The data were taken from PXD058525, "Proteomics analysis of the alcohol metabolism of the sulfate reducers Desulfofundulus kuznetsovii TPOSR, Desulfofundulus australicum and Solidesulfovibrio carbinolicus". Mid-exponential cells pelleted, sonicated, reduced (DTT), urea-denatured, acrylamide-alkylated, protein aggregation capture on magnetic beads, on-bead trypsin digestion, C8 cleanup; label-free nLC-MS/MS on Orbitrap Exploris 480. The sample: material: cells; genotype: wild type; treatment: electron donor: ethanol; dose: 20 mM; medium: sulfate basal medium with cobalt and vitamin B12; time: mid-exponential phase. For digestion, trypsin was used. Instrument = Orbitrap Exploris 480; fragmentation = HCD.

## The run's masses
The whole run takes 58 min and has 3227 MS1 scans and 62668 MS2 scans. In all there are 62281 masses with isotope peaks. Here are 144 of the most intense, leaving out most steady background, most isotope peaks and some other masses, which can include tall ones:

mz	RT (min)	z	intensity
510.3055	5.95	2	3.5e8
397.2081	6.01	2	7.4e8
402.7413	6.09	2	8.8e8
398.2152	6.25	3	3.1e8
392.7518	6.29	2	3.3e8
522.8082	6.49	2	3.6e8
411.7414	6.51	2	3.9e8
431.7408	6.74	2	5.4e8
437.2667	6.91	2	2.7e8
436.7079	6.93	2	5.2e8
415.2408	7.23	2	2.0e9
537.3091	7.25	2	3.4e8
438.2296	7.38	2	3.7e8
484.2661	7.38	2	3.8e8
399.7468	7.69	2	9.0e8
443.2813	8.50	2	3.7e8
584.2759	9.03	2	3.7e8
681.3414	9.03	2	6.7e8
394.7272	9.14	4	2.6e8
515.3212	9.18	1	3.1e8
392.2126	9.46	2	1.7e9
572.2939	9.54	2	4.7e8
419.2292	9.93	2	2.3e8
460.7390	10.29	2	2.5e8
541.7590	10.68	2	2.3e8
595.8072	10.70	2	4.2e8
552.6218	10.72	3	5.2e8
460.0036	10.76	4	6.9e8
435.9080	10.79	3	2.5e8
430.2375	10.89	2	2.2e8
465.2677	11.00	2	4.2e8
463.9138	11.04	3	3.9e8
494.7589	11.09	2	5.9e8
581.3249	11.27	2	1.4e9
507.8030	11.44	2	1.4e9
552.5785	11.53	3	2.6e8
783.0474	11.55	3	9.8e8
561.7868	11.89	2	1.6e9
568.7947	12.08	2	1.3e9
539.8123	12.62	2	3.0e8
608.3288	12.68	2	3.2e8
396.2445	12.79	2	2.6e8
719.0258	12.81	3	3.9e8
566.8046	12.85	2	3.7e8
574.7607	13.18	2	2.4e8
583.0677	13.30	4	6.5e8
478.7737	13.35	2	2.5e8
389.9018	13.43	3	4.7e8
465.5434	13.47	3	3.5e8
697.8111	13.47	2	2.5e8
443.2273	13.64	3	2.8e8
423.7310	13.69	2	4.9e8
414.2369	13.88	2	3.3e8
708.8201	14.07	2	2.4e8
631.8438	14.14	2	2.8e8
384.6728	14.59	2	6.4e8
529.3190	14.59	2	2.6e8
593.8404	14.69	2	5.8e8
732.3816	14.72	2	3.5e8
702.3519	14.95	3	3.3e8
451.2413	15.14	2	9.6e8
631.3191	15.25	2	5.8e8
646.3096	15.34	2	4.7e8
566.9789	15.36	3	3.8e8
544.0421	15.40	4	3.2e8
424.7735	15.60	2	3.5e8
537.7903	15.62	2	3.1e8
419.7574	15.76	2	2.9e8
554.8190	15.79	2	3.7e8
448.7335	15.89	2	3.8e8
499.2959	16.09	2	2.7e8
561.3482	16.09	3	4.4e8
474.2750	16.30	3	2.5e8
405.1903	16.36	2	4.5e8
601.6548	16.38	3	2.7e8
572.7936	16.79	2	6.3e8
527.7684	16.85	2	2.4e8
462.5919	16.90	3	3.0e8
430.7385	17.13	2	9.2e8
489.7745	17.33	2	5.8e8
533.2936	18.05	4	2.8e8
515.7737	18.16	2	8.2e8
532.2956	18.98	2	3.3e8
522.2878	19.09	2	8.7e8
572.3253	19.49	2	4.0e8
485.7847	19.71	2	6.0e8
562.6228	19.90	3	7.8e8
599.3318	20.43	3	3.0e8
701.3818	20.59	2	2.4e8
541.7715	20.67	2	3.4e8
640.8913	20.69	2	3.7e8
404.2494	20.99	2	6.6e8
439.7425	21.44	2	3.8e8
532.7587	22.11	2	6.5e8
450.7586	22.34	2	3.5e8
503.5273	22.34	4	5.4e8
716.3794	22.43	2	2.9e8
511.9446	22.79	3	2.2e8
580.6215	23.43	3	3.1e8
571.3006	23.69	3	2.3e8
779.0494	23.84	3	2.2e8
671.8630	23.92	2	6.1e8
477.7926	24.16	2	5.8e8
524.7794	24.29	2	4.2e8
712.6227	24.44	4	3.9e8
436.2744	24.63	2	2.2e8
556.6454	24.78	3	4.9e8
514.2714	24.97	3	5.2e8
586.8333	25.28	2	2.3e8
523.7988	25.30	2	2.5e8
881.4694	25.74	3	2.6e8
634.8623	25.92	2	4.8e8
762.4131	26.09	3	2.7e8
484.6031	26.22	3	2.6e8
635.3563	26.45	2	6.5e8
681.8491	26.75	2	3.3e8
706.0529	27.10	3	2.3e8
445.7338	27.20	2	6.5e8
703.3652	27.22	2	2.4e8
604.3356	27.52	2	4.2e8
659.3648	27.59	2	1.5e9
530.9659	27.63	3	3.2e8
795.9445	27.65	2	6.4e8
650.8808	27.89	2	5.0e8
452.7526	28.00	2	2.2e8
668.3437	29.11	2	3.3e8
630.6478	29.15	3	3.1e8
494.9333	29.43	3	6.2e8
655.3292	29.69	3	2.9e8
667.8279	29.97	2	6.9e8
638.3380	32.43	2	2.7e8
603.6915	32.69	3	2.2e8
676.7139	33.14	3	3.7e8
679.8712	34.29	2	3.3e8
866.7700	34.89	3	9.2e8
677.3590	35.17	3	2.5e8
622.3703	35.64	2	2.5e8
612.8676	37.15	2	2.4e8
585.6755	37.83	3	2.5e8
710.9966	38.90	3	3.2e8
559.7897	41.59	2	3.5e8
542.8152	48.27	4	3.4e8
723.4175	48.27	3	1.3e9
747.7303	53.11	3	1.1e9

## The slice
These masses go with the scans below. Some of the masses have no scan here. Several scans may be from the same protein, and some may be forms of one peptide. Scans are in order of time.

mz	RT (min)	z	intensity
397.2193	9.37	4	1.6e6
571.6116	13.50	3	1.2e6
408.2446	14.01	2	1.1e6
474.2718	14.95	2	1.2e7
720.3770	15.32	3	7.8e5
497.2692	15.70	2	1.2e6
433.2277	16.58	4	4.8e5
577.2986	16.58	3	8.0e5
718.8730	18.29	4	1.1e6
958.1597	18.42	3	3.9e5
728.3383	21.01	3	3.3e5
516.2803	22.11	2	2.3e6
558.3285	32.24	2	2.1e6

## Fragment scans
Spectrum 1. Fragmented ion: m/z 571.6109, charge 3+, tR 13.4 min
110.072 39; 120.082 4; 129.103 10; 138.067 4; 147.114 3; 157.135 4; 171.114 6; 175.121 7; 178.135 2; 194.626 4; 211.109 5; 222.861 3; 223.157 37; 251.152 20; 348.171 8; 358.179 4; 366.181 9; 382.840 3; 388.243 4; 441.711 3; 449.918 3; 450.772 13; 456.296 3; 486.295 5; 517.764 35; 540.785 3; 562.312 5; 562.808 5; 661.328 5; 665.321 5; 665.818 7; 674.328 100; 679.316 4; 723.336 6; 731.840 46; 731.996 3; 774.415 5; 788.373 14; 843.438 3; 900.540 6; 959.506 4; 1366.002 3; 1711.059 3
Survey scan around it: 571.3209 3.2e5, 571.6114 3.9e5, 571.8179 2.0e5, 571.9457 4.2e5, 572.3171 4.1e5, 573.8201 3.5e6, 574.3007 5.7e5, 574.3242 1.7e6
Interpreted peaks:
175.121,y1 +R
388.243,y3 +RG
194.626,y3^2+
517.764,y10^2+
674.328,y13^2+ +PTD
731.840,y14^2+ +D
251.152,b2 +HI
366.181,b3 +D
679.316,b6 +PTD
665.321,y13-H2O^2+
665.818,y13-NH3^2+
723.336,y14-NH3^2+
348.171,b3-H2O
223.157,a2
110.072,imm H
120.082,imm F
Matches: {"HIDPTDAGGQFADRGR": "probable, 90%"}
Source protein: Multifunctional fusion protein (msrB, A0A4P6I3A7, Solidesulfovibrio carbinolicus)

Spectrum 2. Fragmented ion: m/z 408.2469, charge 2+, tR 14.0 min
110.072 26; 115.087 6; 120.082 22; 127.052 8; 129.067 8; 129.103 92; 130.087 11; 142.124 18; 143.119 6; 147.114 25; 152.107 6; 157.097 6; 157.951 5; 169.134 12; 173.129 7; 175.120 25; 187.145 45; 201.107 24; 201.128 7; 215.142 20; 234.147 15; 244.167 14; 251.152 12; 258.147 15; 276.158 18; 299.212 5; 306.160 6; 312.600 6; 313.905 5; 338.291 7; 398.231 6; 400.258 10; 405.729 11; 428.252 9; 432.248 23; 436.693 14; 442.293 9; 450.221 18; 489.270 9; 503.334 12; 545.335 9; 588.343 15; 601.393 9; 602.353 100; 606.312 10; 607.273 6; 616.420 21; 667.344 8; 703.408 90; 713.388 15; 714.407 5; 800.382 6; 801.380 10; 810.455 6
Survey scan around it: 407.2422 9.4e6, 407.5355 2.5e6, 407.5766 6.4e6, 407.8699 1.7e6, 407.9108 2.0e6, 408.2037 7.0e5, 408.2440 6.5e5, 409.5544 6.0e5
Interpreted peaks: no assignments
Matches: not identified

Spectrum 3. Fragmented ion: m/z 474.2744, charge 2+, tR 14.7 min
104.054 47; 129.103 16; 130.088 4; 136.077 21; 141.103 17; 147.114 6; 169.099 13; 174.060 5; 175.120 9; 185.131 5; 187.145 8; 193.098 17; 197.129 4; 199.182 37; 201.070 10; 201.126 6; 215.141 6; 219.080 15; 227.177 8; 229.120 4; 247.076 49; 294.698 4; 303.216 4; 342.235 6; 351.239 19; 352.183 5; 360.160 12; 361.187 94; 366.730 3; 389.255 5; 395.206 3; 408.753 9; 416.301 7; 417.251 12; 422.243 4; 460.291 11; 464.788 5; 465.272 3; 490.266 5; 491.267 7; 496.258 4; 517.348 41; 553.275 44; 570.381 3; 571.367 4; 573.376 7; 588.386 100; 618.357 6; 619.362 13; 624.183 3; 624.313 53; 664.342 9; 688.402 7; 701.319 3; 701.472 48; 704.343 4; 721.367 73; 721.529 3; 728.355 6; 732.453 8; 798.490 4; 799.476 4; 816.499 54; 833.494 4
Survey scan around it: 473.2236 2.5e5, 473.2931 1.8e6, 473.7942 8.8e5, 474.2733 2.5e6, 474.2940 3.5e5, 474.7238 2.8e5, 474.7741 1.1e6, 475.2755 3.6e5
Interpreted peaks:
147.114,y1 +K
303.216,y2 +R
416.301,y3 +L
517.348,y4 +T
588.386,y5 +A
294.698,y5^2+
701.472,y6 +I
351.239,y6^2+
816.499,y7 +D
408.753,y7^2+
247.076,b2 +MD
360.160,b3 +I
129.103,y1-H2O
130.088,y1-NH3
570.381,y5-H2O
342.235,y6-H2O^2+
798.490,y7-H2O
799.476,y7-NH3
219.080,a2
465.272,parent-H2O^2+
185.131,internal-IA
187.145,internal-TL-CO
197.129,internal-TL-H2O
201.126,internal-DI-CO
215.141,internal-TL
229.120,internal-DI
104.054,imm M
Matches: {"MDIATLRK": "confident, 99%"}
Source protein: Alpha-hydroxy-acid oxidizing enzyme (C3Y92_10185, A0A4P6HLU6, Solidesulfovibrio carbinolicus)
Apparently also in the isolation window: LIPAGTGYR, charge 2, m/z 474.27; its peaks: y1 175.120, b2 227.177, y3 395.206, y4 496.258, y5 553.275, y6 624.313, y7 721.367

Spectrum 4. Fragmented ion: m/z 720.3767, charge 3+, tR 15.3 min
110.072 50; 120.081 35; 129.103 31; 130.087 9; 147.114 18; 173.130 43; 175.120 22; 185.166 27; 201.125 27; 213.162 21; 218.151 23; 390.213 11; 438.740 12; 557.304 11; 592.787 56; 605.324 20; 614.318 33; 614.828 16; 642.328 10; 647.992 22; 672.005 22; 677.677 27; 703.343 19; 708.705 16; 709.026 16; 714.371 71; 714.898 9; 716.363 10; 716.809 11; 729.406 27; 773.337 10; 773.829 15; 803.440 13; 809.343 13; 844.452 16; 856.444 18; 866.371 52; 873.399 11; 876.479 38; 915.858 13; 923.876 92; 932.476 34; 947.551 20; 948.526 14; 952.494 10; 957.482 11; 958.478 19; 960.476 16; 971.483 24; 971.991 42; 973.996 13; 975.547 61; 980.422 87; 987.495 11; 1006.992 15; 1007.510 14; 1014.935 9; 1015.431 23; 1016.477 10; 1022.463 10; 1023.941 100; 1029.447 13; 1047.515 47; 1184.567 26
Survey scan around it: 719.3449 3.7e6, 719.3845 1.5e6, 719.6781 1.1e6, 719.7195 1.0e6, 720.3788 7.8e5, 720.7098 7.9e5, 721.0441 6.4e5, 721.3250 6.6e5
Interpreted peaks:
147.114,y1 +K
218.151,y2 +A
803.440,y7
932.476,y8 +E
1047.515,y9 +D
1184.567,y10 +H
592.787,y10^2+
642.328,y11^2+ +V
729.406,b6
876.479,b7 +F
438.740,b7^2+
975.547,b8 +V
614.318,b10^2+ +HD
714.371,b12^2+ +EA
856.444,b14^2+ +QR
971.483,b16^2+ +TE
1006.992,b17^2+ +A
129.103,y1-H2O
130.087,y1-NH3
201.125,y2-NH3
1007.510,y17-NH3^2+
605.324,b10-H2O^2+
947.551,a8
110.072,imm H
120.081,imm F
971.991,b16^2+ isotope
Matches: {"QYRPAIFVHDEAQRTEAK": "confident, 99%"}
Source protein: Multifunctional fusion protein (msrB, A0A4P6I3A7, Solidesulfovibrio carbinolicus)

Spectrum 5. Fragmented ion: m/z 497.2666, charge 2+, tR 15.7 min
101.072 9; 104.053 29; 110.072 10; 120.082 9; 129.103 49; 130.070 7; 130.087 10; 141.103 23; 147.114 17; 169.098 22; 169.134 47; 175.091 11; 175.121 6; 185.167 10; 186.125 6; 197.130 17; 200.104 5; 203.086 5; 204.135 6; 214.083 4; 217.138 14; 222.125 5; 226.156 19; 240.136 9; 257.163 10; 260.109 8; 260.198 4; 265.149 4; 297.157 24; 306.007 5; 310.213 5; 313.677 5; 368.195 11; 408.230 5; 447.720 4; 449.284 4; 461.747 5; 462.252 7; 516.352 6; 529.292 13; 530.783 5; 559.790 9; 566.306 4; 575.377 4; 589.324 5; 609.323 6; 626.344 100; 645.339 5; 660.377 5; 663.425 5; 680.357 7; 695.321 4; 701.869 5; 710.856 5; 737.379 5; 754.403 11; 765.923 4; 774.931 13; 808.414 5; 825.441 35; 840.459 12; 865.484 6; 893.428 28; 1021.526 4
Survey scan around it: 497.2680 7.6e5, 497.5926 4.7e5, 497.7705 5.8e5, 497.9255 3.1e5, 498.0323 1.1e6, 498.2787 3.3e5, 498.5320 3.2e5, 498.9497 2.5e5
Interpreted peaks:
175.121,y1 +R
529.292,y4 +PAW
265.149,y4^2+
626.344,y5 +P
313.677,y5^2+
754.403,y6 +Q
825.441,y7 +A
461.747,y8^2+ +P
169.098,b2 +AP
240.136,b3 +A
368.195,b4 +Q
609.323,y5-NH3
737.379,y6-NH3
808.414,y7-NH3
222.125,b3-H2O
141.103,a2
297.157,internal-PAQ
101.072,imm Q
Matches: {"APAQPPAWR": "probable, 90%"}
Source protein: Multifunctional fusion protein (msrB, A0A4P6I3A7, Solidesulfovibrio carbinolicus)

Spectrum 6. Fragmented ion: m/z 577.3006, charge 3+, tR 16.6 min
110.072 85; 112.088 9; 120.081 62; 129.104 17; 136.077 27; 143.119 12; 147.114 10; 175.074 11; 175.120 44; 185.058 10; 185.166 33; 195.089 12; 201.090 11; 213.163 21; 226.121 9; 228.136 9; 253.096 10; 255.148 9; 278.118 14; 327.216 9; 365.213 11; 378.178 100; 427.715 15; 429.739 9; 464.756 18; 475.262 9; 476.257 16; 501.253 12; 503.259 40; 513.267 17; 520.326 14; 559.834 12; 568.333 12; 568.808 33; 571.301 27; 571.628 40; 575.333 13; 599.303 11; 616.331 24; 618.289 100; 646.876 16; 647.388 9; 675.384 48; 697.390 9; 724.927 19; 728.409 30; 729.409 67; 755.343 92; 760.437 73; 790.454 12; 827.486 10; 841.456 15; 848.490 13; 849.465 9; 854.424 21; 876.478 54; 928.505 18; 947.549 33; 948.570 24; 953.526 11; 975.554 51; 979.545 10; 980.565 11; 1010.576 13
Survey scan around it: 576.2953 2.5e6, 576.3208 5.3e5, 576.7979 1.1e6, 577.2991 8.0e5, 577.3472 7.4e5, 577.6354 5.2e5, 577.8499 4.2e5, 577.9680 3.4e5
Against scan 4, this peptide measures about 429.23 Da lighter. Shared peaks include scan 4's b6, b7 and b8. Moved by the same mass, divided by the ion's charge: that scan's y8 to 503.259 (y4 here), y9 to 618.289 (y5 here), y10 to 755.343 (y6 here), y10^2+ to 378.178 (y6^2+ here), y11^2+ to 427.715 (y7^2+ here).
Interpreted peaks:
175.120,y1 +R
503.259,y4 +EAQ
618.289,y5 +D
755.343,y6 +H
378.178,y6^2+
854.424,y7 +V
427.715,y7^2+
501.253,y8^2+ +F
616.331,b5
729.409,b6 +I
365.213,b6^2+
876.478,b7 +F
975.554,b8 +V
599.303,b5-NH3
429.739,b7-H2O^2+
848.490,a7
947.549,a8
571.301,parent-H2O^3+
571.628,parent-NH3^3+
201.090,internal-EA
253.096,internal-HD
110.072,imm H
112.088,imm R-NH3
120.081,imm F
136.077,imm Y
Matches: {"QYRPAIFVHDEAQR": "confident, 99%"}
Source protein: Multifunctional fusion protein (msrB, A0A4P6I3A7, Solidesulfovibrio carbinolicus)

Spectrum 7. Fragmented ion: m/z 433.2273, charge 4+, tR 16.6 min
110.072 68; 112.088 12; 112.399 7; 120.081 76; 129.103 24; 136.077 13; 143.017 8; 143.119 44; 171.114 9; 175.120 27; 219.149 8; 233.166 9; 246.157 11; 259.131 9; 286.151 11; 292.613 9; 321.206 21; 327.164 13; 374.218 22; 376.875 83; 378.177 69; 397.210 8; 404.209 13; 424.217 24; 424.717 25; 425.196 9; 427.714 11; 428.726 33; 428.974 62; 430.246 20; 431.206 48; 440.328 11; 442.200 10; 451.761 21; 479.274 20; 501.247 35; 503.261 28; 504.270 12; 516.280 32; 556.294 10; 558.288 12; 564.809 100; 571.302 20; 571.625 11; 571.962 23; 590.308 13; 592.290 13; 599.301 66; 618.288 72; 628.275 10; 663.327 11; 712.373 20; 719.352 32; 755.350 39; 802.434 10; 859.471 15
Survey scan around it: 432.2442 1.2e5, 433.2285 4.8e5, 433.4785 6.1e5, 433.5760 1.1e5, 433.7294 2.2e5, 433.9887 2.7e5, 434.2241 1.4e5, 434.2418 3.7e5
Same neutral mass as scan 6, in a different charge state and at about the same time. Recurring here: that scan's y1, y4, y5, y6, y6^2+, y7^2+ and y8^2+.
Interpreted peaks:
175.120,y1 +R
374.218,y3 +AQ
503.261,y4 +E
618.288,y5 +D
755.350,y6 +H
378.177,y6^2+
427.714,y7^2+ +V
501.247,y8^2+ +F
286.151,y2-NH3
431.206,b3-NH3
599.301,b5-NH3
479.274,b8-H2O^2+
428.726,parent-H2O^4+
428.974,parent-NH3^4+
110.072,imm H
112.088,imm R-NH3
120.081,imm F
136.077,imm Y
Matches: {"QYRPAIFVHDEAQR": "confident, 99%"}
Source protein: Multifunctional fusion protein (msrB, A0A4P6I3A7, Solidesulfovibrio carbinolicus)

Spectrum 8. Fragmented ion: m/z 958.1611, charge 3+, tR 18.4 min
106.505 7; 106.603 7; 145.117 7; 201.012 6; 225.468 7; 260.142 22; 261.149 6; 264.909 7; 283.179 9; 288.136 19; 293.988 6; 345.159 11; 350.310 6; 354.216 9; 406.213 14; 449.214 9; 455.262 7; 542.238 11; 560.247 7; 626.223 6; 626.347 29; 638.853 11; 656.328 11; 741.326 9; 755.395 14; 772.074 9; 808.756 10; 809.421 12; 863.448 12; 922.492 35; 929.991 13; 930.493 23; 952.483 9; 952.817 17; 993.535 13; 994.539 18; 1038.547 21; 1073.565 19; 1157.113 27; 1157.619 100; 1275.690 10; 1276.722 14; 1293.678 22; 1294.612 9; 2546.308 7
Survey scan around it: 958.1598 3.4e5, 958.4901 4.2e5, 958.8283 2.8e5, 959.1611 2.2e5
Interpreted peaks:
626.347,y5
922.492,y8 +PAQ
993.535,y9 +A
1275.690,y12 +PGK
929.991,y19^2+
1157.113,y24^2+
288.136,b2 +TW
345.159,b3 +G
560.247,b5 +SQ
542.238,b5-H2O
260.142,a2
952.483,parent-NH3^3+
283.179,internal-PGK
354.216,internal-KPAG
455.262,internal-PAASK
930.493,y19^2+ isotope
952.817,parent-NH3^3+ isotope
Matches: {"TWGSQPAASKPAGEAASPGKAPAQPPAWR": "probable, 90%"}
Source protein: Multifunctional fusion protein (msrB, A0A4P6I3A7, Solidesulfovibrio carbinolicus)

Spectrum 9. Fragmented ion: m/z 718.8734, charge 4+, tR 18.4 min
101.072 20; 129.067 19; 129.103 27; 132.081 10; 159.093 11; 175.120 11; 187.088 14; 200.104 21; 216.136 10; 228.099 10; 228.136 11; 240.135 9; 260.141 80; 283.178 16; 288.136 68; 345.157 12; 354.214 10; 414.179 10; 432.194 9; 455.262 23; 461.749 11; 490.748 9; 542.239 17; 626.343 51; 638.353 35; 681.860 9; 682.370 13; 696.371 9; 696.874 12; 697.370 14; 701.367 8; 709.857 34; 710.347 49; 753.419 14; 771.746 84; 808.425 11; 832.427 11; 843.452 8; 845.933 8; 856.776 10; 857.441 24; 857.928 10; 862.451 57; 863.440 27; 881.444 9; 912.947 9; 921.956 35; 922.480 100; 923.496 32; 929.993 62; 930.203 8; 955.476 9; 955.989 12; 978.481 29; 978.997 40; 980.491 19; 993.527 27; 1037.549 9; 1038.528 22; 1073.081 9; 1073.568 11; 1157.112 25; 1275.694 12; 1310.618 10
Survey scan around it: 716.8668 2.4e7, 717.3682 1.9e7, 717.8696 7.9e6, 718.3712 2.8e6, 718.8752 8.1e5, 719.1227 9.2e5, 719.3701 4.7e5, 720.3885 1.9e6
The same neutral mass as scan 8, at another charge and at about the same time. The peaks in common include scan 8's b2, b3, y5, y8, y9, y12, y19^2+ and y24^2+.
Interpreted peaks:
175.120,y1 +R
626.343,y5
922.480,y8 +PAQ
461.749,y8^2+
993.527,y9 +A
1275.694,y12 +PGK
638.353,y12^2+
681.860,y13^2+ +S
845.933,y17^2+
881.444,y18^2+ +A
929.993,y19^2+ +P
1037.549,y21^2+ +SK
1073.081,y22^2+ +A
1157.112,y24^2+ +PA
771.746,y24^3+
843.452,y26^3+ +SQ
862.451,y27^3+ +G
288.136,b2 +TW
345.157,b3 +G
432.194,b4 +S
808.425,y7-NH3
414.179,b4-H2O
542.239,b5-H2O
260.141,a2
129.067,internal-AG
200.104,internal-AQ
216.136,internal-SK
240.135,internal-PAA
283.178,internal-PGK
354.214,internal-KPAG
455.262,internal-PAASK
101.072,imm Q
159.093,imm W
Matches: {"TWGSQPAASKPAGEAASPGKAPAQPPAWR": "confident, 99%"}
Source protein: Multifunctional fusion protein (msrB, A0A4P6I3A7, Solidesulfovibrio carbinolicus)

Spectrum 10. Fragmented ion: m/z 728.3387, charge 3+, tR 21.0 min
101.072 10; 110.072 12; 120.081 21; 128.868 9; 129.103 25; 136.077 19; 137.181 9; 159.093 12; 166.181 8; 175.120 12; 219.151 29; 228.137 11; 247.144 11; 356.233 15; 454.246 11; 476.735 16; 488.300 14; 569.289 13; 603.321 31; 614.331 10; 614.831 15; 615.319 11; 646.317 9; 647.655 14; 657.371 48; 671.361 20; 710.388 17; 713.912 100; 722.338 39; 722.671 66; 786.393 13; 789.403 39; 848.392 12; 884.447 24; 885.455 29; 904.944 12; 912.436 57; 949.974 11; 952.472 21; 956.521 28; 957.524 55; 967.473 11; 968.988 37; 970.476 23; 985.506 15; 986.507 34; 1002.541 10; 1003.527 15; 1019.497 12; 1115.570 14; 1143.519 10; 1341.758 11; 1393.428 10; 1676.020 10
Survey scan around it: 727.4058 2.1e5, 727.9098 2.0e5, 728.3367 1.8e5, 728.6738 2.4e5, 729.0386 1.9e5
Interpreted peaks:
175.120,y1 +R
488.300,y4 +NKA
603.321,y5 +D
789.403,y6 +W
952.472,y7 +Y
476.735,y7^2+
569.289,y9^2+ +NA
970.476,y16^2+
101.072,a1
722.338,parent-H2O^3+
722.671,parent-NH3^3+
120.081,imm F
136.077,imm Y
159.093,imm W
Matches: {"QDGTERPFDNAYWDNKAR": "probable, 90%"}
Source protein: Multifunctional fusion protein (msrB, A0A4P6I3A7, Solidesulfovibrio carbinolicus)

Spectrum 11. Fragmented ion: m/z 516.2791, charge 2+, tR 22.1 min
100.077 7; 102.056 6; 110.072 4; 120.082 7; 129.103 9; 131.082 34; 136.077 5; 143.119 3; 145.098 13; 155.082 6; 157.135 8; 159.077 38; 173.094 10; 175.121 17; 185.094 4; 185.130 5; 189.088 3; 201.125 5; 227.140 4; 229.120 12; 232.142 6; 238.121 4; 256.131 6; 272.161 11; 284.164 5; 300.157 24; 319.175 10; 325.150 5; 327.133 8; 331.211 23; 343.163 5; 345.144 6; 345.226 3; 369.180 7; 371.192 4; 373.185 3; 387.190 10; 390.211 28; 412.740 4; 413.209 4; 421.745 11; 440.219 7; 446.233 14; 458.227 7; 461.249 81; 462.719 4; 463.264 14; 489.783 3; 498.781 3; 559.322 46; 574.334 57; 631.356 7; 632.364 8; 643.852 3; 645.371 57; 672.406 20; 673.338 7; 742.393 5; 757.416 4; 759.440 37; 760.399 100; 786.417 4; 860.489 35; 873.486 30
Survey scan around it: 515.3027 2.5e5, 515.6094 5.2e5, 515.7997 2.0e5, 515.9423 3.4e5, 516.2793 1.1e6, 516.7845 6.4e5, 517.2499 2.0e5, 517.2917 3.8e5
Interpreted peaks:
175.121,y1 +R
232.142,y2 +G
319.175,y3 +S
390.211,y4 +A
461.249,y5 +A
574.334,y6 +L
645.371,y7 +A
760.399,y8 +D
873.486,y9 +L
159.077,b2 +SA
272.161,b3 +L
387.190,b4 +D
458.227,b5 +A
373.185,y4-NH3
742.393,y8-H2O
369.180,b4-H2O
440.219,b5-H2O
131.082,a2
157.135,internal-AL-CO
185.130,internal-AL
201.125,internal-LD-CO
229.120,internal-LD
300.157,internal-ALD
371.192,internal-ALDA
Matches: {"SALDALAASGR": "confident, 99%"}
Source protein: Multifunctional fusion protein (msrB, A0A4P6I3A7, Solidesulfovibrio carbinolicus)
Apparently also in the isolation window: ATTSLLDGVR, charge 2, m/z 516.79; its peaks: b2 173.094, y3 331.211, y5 559.322, y6 672.406, y7 759.440, y8 860.489

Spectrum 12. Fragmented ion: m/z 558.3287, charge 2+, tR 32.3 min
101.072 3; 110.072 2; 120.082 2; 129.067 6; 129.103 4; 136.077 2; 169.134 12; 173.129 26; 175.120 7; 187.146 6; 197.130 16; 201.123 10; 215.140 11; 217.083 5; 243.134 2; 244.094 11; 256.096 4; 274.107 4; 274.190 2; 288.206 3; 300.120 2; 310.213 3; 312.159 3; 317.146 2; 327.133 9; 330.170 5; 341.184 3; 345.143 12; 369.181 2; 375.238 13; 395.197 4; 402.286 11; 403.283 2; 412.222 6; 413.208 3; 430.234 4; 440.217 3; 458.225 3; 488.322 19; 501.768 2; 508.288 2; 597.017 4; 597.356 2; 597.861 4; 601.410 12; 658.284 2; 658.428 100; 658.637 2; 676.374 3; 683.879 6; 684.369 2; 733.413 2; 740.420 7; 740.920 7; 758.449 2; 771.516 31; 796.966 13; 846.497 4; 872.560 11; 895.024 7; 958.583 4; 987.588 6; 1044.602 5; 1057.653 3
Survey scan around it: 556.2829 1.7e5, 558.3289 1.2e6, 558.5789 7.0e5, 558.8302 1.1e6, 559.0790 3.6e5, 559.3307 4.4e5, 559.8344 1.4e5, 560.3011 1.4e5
Interpreted peaks:
175.120,y1 +R
288.206,y2 +L
375.238,y3 +S
488.322,y4 +L
601.410,y5 +L
658.428,y6 +G
771.516,y7 +L
872.560,y8 +T
987.588,y9 +D
1044.602,y10 +G
129.067,b2 +AG
244.094,b3 +D
345.143,b4 +T
458.225,b5 +L
327.133,b4-H2O
440.217,b5-H2O
101.072,a2
317.146,a4
430.234,a5
173.129,internal-LS-CO
187.146,internal-TL-CO
197.130,internal-TL-H2O
201.123,internal-LS
215.140,internal-TL
217.083,internal-DT
256.096,internal-GDT-H2O
274.107,internal-GDT
312.159,internal-DTL-H2O
330.170,internal-DTL
Matches: {"AGDTLGLLSLR": "confident, 99%"}
Source protein: Small-conductance mechanosensitive channel (C3Y92_12460, A0A4V0YQZ2, Solidesulfovibrio carbinolicus)

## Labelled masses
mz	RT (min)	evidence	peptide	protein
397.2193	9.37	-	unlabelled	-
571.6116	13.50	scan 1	HIDPTDAGGQFADRGR	msrB
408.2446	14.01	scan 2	unlabelled	-
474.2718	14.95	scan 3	MDIATLRK	Alpha-hydroxy-acid oxidizing enzyme (A0A4P6HLU6)
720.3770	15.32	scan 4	QYRPAIFVHDEAQRTEAK	msrB
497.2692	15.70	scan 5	APAQPPAWR	msrB
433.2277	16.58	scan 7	QYRPAIFVHDEAQR	msrB
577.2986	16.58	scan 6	QYRPAIFVHDEAQR	msrB
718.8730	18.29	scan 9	TWGSQPAASKPAGEAASPGKAPAQPPAWR	msrB
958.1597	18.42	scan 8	TWGSQPAASKPAGEAASPGKAPAQPPAWR	msrB
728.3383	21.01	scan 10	QDGTERPFDNAYWDNKAR	msrB
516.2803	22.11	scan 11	SALDALAASGR	msrB
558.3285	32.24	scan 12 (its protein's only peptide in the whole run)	AGDTLGLLSLR	Small-conductance mechanosensitive channel (A0A4V0YQZ2) (rests on one peptide)

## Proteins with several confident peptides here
- Scans 1, 4, 5, 6, 7, 8, 9, 10 and 11: 7 peptides of Multifunctional fusion protein (msrB, A0A4P6I3A7, Solidesulfovibrio carbinolicus). These scans cover residues 122-166, 215-243 and 267-284 of its 389 residues.